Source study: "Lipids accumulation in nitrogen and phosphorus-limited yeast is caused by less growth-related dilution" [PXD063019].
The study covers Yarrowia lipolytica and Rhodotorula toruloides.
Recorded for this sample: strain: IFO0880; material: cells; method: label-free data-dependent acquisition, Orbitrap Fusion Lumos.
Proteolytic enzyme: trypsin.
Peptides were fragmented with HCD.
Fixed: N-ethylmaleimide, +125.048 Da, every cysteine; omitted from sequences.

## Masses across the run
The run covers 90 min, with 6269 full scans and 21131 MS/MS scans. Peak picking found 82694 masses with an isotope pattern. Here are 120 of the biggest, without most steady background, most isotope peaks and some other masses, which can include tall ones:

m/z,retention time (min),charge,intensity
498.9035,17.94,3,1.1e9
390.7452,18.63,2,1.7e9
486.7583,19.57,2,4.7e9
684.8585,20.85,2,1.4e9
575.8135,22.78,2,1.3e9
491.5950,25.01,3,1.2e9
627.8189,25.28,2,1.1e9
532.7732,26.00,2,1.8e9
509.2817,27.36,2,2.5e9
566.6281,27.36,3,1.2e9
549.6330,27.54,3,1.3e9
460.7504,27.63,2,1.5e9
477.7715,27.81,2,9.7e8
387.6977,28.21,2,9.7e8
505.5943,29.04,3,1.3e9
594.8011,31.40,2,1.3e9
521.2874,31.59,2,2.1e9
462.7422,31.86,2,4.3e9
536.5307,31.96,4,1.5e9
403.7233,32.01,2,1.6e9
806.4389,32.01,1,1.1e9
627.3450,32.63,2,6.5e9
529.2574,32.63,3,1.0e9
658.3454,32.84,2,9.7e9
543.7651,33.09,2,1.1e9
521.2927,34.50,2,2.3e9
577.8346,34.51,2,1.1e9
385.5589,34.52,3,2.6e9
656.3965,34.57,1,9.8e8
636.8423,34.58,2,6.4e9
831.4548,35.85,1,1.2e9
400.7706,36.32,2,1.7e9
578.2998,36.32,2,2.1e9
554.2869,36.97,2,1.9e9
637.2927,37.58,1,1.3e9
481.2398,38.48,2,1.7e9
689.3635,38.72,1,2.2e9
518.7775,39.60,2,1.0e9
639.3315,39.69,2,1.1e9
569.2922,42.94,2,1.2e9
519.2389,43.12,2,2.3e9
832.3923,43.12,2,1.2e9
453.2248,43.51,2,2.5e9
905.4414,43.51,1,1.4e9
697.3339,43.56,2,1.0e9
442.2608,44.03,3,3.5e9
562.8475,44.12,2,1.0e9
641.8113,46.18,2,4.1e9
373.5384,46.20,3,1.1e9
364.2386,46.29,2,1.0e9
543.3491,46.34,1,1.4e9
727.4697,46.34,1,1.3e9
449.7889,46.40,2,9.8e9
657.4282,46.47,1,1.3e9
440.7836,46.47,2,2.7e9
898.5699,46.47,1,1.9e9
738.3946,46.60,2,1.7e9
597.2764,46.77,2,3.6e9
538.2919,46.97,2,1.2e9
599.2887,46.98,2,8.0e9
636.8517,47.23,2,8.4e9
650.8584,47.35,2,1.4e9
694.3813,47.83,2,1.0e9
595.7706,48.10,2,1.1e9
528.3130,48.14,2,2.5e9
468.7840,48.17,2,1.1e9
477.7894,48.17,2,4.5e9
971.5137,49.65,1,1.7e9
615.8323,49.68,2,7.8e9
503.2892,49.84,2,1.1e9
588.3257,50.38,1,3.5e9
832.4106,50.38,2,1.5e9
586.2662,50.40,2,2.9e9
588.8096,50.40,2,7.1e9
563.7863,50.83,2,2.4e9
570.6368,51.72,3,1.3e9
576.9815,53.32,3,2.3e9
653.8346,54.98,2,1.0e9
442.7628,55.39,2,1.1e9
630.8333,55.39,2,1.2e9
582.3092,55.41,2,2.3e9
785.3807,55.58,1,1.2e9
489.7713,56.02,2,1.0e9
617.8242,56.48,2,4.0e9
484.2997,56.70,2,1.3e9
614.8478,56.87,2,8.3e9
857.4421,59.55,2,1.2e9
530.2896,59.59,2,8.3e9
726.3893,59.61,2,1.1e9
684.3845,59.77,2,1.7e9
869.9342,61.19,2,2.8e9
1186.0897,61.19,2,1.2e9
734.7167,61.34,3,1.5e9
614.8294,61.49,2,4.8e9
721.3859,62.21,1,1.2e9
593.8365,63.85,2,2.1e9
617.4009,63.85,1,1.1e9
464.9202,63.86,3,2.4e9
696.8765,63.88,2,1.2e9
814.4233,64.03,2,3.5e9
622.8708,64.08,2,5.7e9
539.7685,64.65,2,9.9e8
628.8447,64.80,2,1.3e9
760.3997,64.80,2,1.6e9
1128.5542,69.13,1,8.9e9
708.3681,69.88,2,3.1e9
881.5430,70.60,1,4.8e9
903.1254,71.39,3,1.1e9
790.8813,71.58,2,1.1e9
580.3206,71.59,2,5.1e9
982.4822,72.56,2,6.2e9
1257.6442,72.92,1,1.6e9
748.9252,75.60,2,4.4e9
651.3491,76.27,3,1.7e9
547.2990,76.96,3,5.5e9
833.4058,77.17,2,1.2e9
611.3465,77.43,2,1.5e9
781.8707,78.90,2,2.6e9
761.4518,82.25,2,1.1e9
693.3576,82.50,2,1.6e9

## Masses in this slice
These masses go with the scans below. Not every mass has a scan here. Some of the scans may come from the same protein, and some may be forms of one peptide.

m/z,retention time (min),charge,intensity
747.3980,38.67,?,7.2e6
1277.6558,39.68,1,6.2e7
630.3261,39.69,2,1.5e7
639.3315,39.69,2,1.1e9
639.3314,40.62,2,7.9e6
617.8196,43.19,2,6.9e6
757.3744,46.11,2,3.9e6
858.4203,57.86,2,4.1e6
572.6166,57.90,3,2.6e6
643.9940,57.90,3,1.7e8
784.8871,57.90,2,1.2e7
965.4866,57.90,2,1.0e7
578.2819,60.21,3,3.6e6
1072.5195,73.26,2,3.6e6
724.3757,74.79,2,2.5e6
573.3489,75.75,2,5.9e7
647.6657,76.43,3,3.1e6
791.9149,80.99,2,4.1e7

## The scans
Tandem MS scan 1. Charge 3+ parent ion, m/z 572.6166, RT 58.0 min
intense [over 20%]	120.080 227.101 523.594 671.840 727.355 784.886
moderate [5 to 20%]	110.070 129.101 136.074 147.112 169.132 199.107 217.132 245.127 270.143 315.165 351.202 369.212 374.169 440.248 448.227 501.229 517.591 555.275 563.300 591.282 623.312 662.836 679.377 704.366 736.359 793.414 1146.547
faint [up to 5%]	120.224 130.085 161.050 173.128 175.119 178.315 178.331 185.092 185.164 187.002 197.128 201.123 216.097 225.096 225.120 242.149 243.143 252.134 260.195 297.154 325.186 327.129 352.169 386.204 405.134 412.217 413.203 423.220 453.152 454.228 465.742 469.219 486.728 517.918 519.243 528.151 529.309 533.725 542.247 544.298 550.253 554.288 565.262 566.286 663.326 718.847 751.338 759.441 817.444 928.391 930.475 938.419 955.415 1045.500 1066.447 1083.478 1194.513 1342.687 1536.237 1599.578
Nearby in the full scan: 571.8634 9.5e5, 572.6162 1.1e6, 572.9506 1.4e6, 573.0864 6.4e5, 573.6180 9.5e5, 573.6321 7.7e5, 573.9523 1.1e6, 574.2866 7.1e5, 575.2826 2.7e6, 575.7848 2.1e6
Top candidate: FPEPVTDHNYQQLK (99%)
From: DNA-directed RNA polymerase subunit (AAT19DRAFT_8942, A0A2T0AIQ4)
Peak identities: y1 = 147.112, y2 = 260.195, y5 = 679.377, y6 = 793.414, y7 = 930.475, y7^2 = 465.742, y8 = 1045.500, y9 = 1146.547, y10^2 = 623.312, y11^2 = 671.840, y11^3 = 448.227, y12^2 = 736.359, y13^2 = 784.886, y13^3 = 523.594, b2 = 245.127, b3 = 374.169, y1-H2O = 129.101, y1-NH3 = 130.085, y9-NH3^2 = 565.262, y11-H2O^2 = 662.836, y11-NH3^2 = 663.326, y12-H2O^2 = 727.355, a2 = 217.132, int. PV-CO = 169.132, int. VT-CO = 173.128, int. PV = 197.128, int. PE-CO = 199.107, int. VT = 201.123, int. PE = 227.101, int. QL = 242.149, int. PVTD = 413.203, int. PEPV = 423.220, immonium H = 110.070, immonium F = 120.080, immonium Y = 136.074

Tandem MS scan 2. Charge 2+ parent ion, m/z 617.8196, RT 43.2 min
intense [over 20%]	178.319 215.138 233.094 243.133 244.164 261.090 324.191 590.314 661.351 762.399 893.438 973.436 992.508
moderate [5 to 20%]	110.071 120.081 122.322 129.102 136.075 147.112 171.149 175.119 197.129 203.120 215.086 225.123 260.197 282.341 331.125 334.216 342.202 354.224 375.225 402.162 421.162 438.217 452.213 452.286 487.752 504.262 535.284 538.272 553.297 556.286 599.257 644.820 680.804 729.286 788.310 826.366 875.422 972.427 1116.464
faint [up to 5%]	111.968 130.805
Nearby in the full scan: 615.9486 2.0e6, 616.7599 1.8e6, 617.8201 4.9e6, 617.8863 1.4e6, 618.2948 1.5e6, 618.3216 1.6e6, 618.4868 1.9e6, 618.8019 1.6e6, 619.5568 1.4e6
Top candidate: EIVMTASQDIK (99%)
From: DNA-directed RNA polymerase subunit (AAT19DRAFT_8942, A0A2T0AIQ4)
Peak identities: y1 = 147.112, y2 = 260.197, y3 = 375.225, y5 = 590.314, y6 = 661.351, y7 = 762.399, y8 = 893.438, y9 = 992.508, y10^2 = 553.297, b2 = 243.133, b3 = 342.202, y1-H2O = 129.102, y8-H2O = 875.422, y8-H2O^2 = 438.217, y9-H2O^2 = 487.752, b2-H2O = 225.123, b3-H2O = 324.191, a2 = 215.138, int. MT-H2O = 215.086, int. MT = 233.094, int. SQD = 331.125, int. ASQD = 402.162

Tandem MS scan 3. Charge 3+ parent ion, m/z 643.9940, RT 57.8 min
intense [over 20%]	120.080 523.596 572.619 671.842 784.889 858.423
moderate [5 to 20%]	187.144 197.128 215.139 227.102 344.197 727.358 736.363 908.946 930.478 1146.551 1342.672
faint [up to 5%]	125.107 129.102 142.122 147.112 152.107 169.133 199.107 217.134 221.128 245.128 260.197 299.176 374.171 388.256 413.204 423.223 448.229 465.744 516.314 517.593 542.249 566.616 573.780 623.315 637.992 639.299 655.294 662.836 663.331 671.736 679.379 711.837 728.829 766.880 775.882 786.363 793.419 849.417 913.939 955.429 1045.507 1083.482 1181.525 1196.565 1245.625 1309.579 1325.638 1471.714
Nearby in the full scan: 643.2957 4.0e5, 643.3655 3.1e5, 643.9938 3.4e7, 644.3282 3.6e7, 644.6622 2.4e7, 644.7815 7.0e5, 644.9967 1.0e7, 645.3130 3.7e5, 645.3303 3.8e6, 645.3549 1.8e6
Compared with scan 1, this peptide measures about 214.13 Da heavier. The two peak together, so the shorter may have broken off the longer in the ion source. Shared peaks include that scan's y7^2, y8, y9, y10^2, y11^2, y12^2, y13^2 and y13^3.
Top candidate: LTFPEPVTDHNYQQLK (99%)
From: DNA-directed RNA polymerase subunit (AAT19DRAFT_8942, A0A2T0AIQ4)
Peak identities: y1 = 147.112, y2 = 260.197, y3 = 388.256, y4 = 516.314, y5 = 679.379, y6 = 793.419, y7 = 930.478, y7^2 = 465.744, y8 = 1045.507, y9 = 1146.551, y9^2 = 573.780, y10 = 1245.625, y10^2 = 623.315, y11 = 1342.672, y11^2 = 671.842, y12 = 1471.714, y12^2 = 736.363, y13^2 = 784.889, y13^3 = 523.596, y14^2 = 858.423, y14^3 = 572.619, y15^2 = 908.946, b2 = 215.139, y1-H2O = 129.102, y11-NH3 = 1325.638, y11-H2O^2 = 662.836, y11-NH3^2 = 663.331, y12-H2O^2 = 727.358, y13-H2O^2 = 775.882, y14-H2O^2 = 849.417, b2-H2O = 197.128, b3-H2O = 344.197, a2 = 187.144, parent-H2O^3 = 637.992, int. PE-CO = 199.107, int. FP-CO = 217.134, int. PE = 227.102, int. FP = 245.128, int. FPE = 374.171, int. PVTD = 413.204, int. PEPV = 423.223, int. PEPVTD = 639.299, immonium F = 120.080

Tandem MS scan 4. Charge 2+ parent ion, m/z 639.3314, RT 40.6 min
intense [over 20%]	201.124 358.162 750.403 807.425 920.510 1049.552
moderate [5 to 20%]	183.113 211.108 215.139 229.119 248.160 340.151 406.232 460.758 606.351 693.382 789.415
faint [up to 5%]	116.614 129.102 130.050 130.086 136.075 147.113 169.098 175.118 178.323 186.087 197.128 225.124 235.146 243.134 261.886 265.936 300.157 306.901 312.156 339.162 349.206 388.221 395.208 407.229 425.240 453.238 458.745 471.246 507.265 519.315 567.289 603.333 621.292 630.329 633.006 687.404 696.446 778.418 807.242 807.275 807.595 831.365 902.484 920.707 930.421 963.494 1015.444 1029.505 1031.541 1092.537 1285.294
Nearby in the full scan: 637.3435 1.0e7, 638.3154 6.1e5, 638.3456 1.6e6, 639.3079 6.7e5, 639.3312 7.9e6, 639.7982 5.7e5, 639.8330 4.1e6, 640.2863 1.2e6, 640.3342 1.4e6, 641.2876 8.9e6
Top candidate: EVELGGSSIGTTK (99%)
From: Adenylosuccinate synthetase (AAT19DRAFT_12170, A0A2T0AFH0)
Peak identities: y1 = 147.113, y2 = 248.160, y3 = 349.206, y4 = 406.232, y5 = 519.315, y6 = 606.351, y7 = 693.382, y8 = 750.403, y9 = 807.425, y10 = 920.510, y10^2 = 460.758, y11 = 1049.552, b2 = 229.119, b3 = 358.162, b4 = 471.246, y1-H2O = 129.102, y1-NH3 = 130.086, y4-H2O = 388.221, y9-H2O = 789.415, y9-H2O^2 = 395.208, y11-H2O = 1031.541, b2-H2O = 211.108, b3-H2O = 340.151, b4-H2O = 453.238, a2 = 201.124, parent-H2O^2 = 630.329, int. EL-CO = 215.139, int. EL-H2O = 225.124, int. EL = 243.134, int. ELG = 300.157

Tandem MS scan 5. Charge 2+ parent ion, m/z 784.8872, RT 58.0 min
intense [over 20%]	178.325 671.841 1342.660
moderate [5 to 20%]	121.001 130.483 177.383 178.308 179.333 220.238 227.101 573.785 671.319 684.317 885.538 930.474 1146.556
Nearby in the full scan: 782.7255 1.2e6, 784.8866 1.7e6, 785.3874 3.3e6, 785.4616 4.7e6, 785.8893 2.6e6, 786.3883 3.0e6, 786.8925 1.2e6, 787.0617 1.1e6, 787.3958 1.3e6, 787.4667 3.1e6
Against scan 1, this peptide measures about 147.07 Da lighter. The two peak together, so the shorter may have broken off the longer in the ion source. The peaks in common include that scan's y7, y9 and y11^2. Moved by the same mass: scan 1's b3 to 227.101 (b2 here).
Top candidate: PEPVTDHNYQQLK (80%) or another sequence or form (20%)
From: DNA-directed RNA polymerase subunit (AAT19DRAFT_8942, A0A2T0AIQ4), if the peptide is right
Peak identities: y7 = 930.474, y9 = 1146.556, y9^2 = 573.785, y11 = 1342.660, y11^2 = 671.841, b2 = 227.101

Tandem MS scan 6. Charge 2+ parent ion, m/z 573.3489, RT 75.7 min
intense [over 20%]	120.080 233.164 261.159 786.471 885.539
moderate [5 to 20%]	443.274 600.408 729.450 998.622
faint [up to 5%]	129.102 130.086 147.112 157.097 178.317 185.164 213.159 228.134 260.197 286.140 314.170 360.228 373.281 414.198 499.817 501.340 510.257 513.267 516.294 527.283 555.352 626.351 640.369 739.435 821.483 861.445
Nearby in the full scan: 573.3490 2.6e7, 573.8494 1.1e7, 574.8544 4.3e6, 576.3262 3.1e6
Top candidate: FLVGEVQLLK (99%)
From: DNA-directed RNA polymerase subunit (AAT19DRAFT_8942, A0A2T0AIQ4)
Peak identities: y1 = 147.112, y2 = 260.197, y3 = 373.281, y4 = 501.340, y5 = 600.408, y6 = 729.450, y7 = 786.471, y8 = 885.539, y8^2 = 443.274, y9 = 998.622, y9^2 = 499.817, b2 = 261.159, b3 = 360.228, y1-H2O = 129.102, y1-NH3 = 130.086, a2 = 233.164, int. VG = 157.097, int. LV-CO = 185.164, int. LV = 213.159, int. VQ = 228.134, int. VGE = 286.140, int. GEVQ = 414.198, immonium F = 120.080

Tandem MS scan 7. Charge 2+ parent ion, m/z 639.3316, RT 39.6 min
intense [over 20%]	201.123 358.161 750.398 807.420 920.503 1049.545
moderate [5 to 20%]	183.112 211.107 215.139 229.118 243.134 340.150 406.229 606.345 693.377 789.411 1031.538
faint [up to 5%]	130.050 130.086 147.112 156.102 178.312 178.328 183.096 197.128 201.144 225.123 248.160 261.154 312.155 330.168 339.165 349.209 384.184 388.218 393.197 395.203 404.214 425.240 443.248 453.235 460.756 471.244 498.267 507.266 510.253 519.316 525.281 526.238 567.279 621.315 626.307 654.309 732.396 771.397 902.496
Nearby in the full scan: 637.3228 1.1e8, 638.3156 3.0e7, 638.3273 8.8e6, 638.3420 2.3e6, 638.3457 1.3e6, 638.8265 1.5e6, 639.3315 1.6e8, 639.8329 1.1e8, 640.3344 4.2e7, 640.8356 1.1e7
The same precursor as scan 4. The peaks in common include scan 4's y5, y6, y7, y8, y9, y10, y10^2 and y11.
Top candidate: EVELGGSSIGTTK (99%)
From: Adenylosuccinate synthetase (AAT19DRAFT_12170, A0A2T0AFH0)
Peak identities: y1 = 147.112, y2 = 248.160, y3 = 349.209, y4 = 406.229, y5 = 519.316, y6 = 606.345, y7 = 693.377, y8 = 750.398, y9 = 807.420, y9^2 = 404.214, y10 = 920.503, y10^2 = 460.756, y11 = 1049.545, y11^2 = 525.281, b2 = 229.118, b3 = 358.161, b4 = 471.244, y1-NH3 = 130.086, y4-H2O = 388.218, y9-H2O = 789.411, y10-H2O = 902.496, y11-H2O = 1031.538, b2-H2O = 211.107, b3-H2O = 340.150, b4-H2O = 453.235, b5-H2O = 510.253, b6-H2O = 567.279, b7-H2O = 654.309, a2 = 201.123, a3 = 330.168, a4 = 443.248, int. EL-CO = 215.139, int. EL-H2O = 225.123, int. EL = 243.134

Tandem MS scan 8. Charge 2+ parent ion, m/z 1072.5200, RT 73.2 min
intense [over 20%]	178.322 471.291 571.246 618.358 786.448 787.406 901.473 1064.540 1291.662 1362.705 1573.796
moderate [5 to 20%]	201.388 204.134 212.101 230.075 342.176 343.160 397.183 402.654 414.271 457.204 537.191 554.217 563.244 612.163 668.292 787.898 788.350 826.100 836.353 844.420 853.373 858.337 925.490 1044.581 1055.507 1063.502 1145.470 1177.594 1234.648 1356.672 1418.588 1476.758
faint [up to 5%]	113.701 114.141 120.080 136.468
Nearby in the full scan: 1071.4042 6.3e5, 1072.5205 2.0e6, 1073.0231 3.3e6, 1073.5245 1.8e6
Top candidate: DNLNNPNAGGLYDPAFGPLGK (99%)
From: DNA-directed RNA polymerase subunit (AAT19DRAFT_8942, A0A2T0AIQ4)
Peak identities: y2 = 204.134, y4 = 414.271, y5 = 471.291, y6 = 618.358, y8 = 786.448, y9 = 901.473, y10 = 1064.540, y12 = 1234.648, y13 = 1291.662, y14 = 1362.705, y15 = 1476.758, y16 = 1573.796, y16^2 = 787.406, y17^2 = 844.420, b2 = 230.075, b3 = 343.160, b4 = 457.204, b5 = 571.246, b6 = 668.292, b8 = 853.373, b5-NH3 = 554.217, b8-NH3 = 836.353, parent-H2O^2 = 1063.502, int. NP = 212.101, int. NLN = 342.176, int. NPNA = 397.183, immonium F = 120.080

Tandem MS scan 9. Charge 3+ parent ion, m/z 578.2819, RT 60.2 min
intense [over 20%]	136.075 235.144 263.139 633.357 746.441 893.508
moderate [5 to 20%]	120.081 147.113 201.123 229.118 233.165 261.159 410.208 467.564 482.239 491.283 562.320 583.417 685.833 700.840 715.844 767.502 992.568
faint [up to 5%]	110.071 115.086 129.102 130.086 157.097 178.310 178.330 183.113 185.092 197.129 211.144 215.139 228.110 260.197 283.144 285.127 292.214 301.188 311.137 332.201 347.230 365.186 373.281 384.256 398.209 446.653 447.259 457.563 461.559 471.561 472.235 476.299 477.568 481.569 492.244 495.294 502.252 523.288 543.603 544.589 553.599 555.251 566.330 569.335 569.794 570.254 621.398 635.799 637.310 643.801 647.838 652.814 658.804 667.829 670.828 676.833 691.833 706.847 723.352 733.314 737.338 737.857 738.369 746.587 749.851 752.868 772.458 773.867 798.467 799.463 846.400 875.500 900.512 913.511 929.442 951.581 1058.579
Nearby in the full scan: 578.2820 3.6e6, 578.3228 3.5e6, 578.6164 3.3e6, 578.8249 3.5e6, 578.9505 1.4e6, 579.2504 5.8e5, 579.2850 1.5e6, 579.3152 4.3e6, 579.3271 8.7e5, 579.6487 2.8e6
Top candidate: unknown

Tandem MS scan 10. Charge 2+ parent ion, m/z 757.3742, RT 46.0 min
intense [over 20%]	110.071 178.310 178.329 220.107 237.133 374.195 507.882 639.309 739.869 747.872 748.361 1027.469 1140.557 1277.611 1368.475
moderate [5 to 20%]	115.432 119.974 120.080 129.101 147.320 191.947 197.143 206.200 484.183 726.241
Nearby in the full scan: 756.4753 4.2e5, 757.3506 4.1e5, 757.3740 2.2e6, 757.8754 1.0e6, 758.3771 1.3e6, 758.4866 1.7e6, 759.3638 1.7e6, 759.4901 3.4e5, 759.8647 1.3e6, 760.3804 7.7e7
Top candidate: VHHLFDEEAFAAK (90%)
From: Adenylosuccinate synthetase (AAT19DRAFT_12170, A0A2T0AFH0)
Peak identities: y9 = 1027.469, y10 = 1140.557, y11 = 1277.611, y11^2 = 639.309, b2 = 237.133, b3 = 374.195, y1-H2O = 129.101, parent-H2O^2 = 748.361, immonium H = 110.071, immonium F = 120.080

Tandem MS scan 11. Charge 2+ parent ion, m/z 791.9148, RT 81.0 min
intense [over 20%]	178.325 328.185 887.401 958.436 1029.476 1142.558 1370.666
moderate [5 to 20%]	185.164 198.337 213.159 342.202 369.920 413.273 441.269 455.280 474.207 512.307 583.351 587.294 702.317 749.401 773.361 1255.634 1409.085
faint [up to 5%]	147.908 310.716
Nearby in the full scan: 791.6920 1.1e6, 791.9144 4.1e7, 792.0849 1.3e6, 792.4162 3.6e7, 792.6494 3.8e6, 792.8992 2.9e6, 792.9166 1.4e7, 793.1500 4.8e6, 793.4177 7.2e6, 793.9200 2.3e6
Top candidate: LVDILAANADICAR (99%)
From: Adenylosuccinate synthetase (AAT19DRAFT_12170, A0A2T0AFH0)
Peak identities: y3 = 474.207, y4 = 587.294, y5 = 702.317, y6 = 773.361, y7 = 887.401, y8 = 958.436, y9 = 1029.476, y10 = 1142.558, y11 = 1255.634, y12 = 1370.666, b2 = 213.159, b3 = 328.185, b4 = 441.269, a2 = 185.164, a4 = 413.273, int. DIL = 342.202

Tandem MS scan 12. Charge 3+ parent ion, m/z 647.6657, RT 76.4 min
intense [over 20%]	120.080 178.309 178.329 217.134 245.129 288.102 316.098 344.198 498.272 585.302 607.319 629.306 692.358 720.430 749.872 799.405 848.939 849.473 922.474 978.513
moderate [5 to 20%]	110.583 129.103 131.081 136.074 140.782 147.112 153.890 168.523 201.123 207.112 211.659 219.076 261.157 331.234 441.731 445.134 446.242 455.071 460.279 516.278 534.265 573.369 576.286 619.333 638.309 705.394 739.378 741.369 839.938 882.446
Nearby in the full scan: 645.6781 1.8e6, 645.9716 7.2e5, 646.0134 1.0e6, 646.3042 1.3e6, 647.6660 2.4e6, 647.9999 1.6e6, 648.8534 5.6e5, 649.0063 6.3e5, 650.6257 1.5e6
Top candidate: PFVVDGPSFIHNALADNK (99%)
From: Adenylosuccinate synthetase (AAT19DRAFT_12170, A0A2T0AFH0) (or a close relative)
Peak identities: y1 = 147.112, y2 = 261.157, y2^2 = 131.081, y8 = 882.446, y8^2 = 441.731, y9^2 = 498.272, y13^2 = 692.358, y14^2 = 749.872, y16^2 = 848.939, y17^2 = 922.474, b2 = 245.129, b3 = 344.198, b8 = 799.405, y1-H2O = 129.103, y9-NH3 = 978.513, y16-H2O^2 = 839.938, b14-NH3^2 = 739.378, a2 = 217.134, immonium F = 120.080

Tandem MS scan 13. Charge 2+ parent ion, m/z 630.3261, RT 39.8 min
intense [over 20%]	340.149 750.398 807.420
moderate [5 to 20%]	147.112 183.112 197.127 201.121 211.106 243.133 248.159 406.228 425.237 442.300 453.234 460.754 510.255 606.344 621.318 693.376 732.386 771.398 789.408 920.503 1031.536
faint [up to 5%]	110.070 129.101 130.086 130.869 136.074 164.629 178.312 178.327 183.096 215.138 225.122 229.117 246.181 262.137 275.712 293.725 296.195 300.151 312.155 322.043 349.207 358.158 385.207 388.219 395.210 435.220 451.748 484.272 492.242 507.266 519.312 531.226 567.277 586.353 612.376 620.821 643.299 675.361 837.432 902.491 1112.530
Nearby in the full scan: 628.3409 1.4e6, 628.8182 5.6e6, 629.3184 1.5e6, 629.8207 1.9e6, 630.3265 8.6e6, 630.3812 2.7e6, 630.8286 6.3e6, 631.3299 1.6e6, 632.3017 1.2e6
Against scan 4, the neutral mass is about 18.01 Da lighter. Shared peaks include scan 4's y4, y5, y6, y7, y8, y9, y10 and y10^2. Moved by the same mass: scan 4's b3 to 340.149, b4 to 453.234, y11 to 1031.536.
Top candidate: EVE(-h2o)LGGSSIGTTK (85%) or another sequence or form (15%)
From: Adenylosuccinate synthetase (AAT19DRAFT_12170, A0A2T0AFH0)
Peak identities: y1 = 147.112, y2 = 248.159, y3 = 349.207, y4 = 406.228, y5 = 519.312, y6 = 606.344, y7 = 693.376, y8 = 750.398, y9 = 807.420, y10 = 920.503, y10^2 = 460.754, y11 = 1031.536, b2 = 229.117, b3 = 340.149, b4 = 453.234, b5 = 510.255, b6 = 567.277, y1-H2O = 129.101, y1-NH3 = 130.086, y4-H2O = 388.219, y7-H2O = 675.361, y8-H2O = 732.386, y9-H2O = 789.408, y9-H2O^2 = 395.210, y10-H2O = 902.491, y10-H2O^2 = 451.748, y11-H2O^2 = 507.266, b2-H2O = 211.106, b4-H2O = 435.220, b5-H2O = 492.242, a2 = 201.121, a3 = 312.155, a4 = 425.237, parent-H2O^2 = 621.318, int. E(-h2o)L-CO = 197.127, int. E(-h2o)L = 225.122

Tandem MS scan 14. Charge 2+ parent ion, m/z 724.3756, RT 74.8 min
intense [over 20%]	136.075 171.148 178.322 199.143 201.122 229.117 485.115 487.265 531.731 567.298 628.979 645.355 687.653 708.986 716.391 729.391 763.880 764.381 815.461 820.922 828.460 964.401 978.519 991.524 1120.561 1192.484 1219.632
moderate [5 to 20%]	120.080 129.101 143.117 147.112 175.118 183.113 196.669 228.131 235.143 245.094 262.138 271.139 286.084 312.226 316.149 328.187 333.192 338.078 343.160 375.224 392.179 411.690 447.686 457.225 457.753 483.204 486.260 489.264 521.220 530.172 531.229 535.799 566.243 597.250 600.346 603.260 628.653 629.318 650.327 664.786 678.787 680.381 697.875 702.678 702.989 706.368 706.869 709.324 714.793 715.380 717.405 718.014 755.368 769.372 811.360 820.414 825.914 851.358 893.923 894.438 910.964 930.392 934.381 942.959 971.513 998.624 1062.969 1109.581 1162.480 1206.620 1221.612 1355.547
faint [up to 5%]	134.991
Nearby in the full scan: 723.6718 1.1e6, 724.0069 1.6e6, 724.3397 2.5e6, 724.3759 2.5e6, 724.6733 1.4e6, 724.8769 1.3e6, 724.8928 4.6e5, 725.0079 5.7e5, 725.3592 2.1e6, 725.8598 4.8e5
Top candidate: VEVQ(deam)YVELPGWK (99%)
From: Adenylosuccinate synthetase (AAT19DRAFT_12170, A0A2T0AFH0)
Peak identities: y1 = 147.112, y2 = 333.192, y4 = 487.265, y5 = 600.346, y6 = 729.391, y7 = 828.460, y8 = 991.524, y9 = 1120.561, y10 = 1219.632, b2 = 229.117, b3 = 328.187, b4 = 457.225, y1-H2O = 129.101, b5-NH3 = 603.260, a2 = 201.122, int. VQ(deam)Y = 392.179, int. EVQ(deam)Y = 521.220, immonium Y = 136.075

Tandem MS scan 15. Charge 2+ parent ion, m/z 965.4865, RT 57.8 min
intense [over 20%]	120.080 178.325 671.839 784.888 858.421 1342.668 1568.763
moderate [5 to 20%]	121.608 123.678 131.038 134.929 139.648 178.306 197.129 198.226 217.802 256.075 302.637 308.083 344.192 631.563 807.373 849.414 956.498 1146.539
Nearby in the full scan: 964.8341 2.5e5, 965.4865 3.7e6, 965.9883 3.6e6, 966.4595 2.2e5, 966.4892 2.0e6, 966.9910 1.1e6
The same neutral mass as scan 3, at another charge and at about the same time. Shared peaks include that scan's y9, y11, y11^2, y13^2 and y14^2.
Top candidate: LTFPEPVTDHNYQQLK (90%)
From: DNA-directed RNA polymerase subunit (AAT19DRAFT_8942, A0A2T0AIQ4)
Peak identities: y9 = 1146.539, y11 = 1342.668, y11^2 = 671.839, y13 = 1568.763, y13^2 = 784.888, y14^2 = 858.421, y14-H2O^2 = 849.414, b2-H2O = 197.129, b3-H2O = 344.192, immonium F = 120.080

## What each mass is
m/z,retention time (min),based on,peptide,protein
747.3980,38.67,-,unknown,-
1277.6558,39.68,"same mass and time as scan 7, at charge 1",EVELGGSSIGTTK,Adenylosuccinate synthetase (A0A2T0AFH0)
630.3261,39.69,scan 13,EVE(-h2o)LGGSSIGTTK,Adenylosuccinate synthetase (A0A2T0AFH0)
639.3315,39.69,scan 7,EVELGGSSIGTTK,Adenylosuccinate synthetase (A0A2T0AFH0)
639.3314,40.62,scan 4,EVELGGSSIGTTK,Adenylosuccinate synthetase (A0A2T0AFH0)
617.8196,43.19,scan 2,EIVMTASQDIK,DNA-directed RNA polymerase subunit (A0A2T0AIQ4)
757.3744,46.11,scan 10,VHHLFDEEAFAAK,Adenylosuccinate synthetase (A0A2T0AFH0)
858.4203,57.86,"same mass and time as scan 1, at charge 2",FPEPVTDHNYQQLK,DNA-directed RNA polymerase subunit (A0A2T0AIQ4)
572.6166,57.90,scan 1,FPEPVTDHNYQQLK,DNA-directed RNA polymerase subunit (A0A2T0AIQ4)
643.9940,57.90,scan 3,LTFPEPVTDHNYQQLK,DNA-directed RNA polymerase subunit (A0A2T0AIQ4)
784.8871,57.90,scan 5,PEPVTDHNYQQLK (uncertain),"DNA-directed RNA polymerase subunit (A0A2T0AIQ4), if the peptide is right"
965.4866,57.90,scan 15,LTFPEPVTDHNYQQLK,DNA-directed RNA polymerase subunit (A0A2T0AIQ4)
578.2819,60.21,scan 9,unknown,-
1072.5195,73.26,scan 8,DNLNNPNAGGLYDPAFGPLGK,DNA-directed RNA polymerase subunit (A0A2T0AIQ4)
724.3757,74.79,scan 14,VEVQ(deam)YVELPGWK,Adenylosuccinate synthetase (A0A2T0AFH0)
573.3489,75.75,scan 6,FLVGEVQLLK,DNA-directed RNA polymerase subunit (A0A2T0AIQ4)
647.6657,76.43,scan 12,PFVVDGPSFIHNALADNK,Adenylosuccinate synthetase (A0A2T0AFH0) (or a close relative)
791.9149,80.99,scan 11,LVDILAANADICAR,Adenylosuccinate synthetase (A0A2T0AFH0)

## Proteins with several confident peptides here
- Scans 1, 2, 3, 6, 8 and 15: 5 peptides of DNA-directed RNA polymerase subunit (AAT19DRAFT_8942, A0A2T0AIQ4). These scans cover residues 39-59, 109-118, 576-591 and 1322-1332 of its 1782 residues. Scan 5 may belong here too.
- Scans 4, 7, 10, 11, 12, 13 and 14: 5 peptides of Adenylosuccinate synthetase (AAT19DRAFT_12170, A0A2T0AFH0). These scans cover residues 26-39, 129-141, 159-171, 206-223 and 375-386 of its 435 residues. 1 of the peptides could also come from a close relative.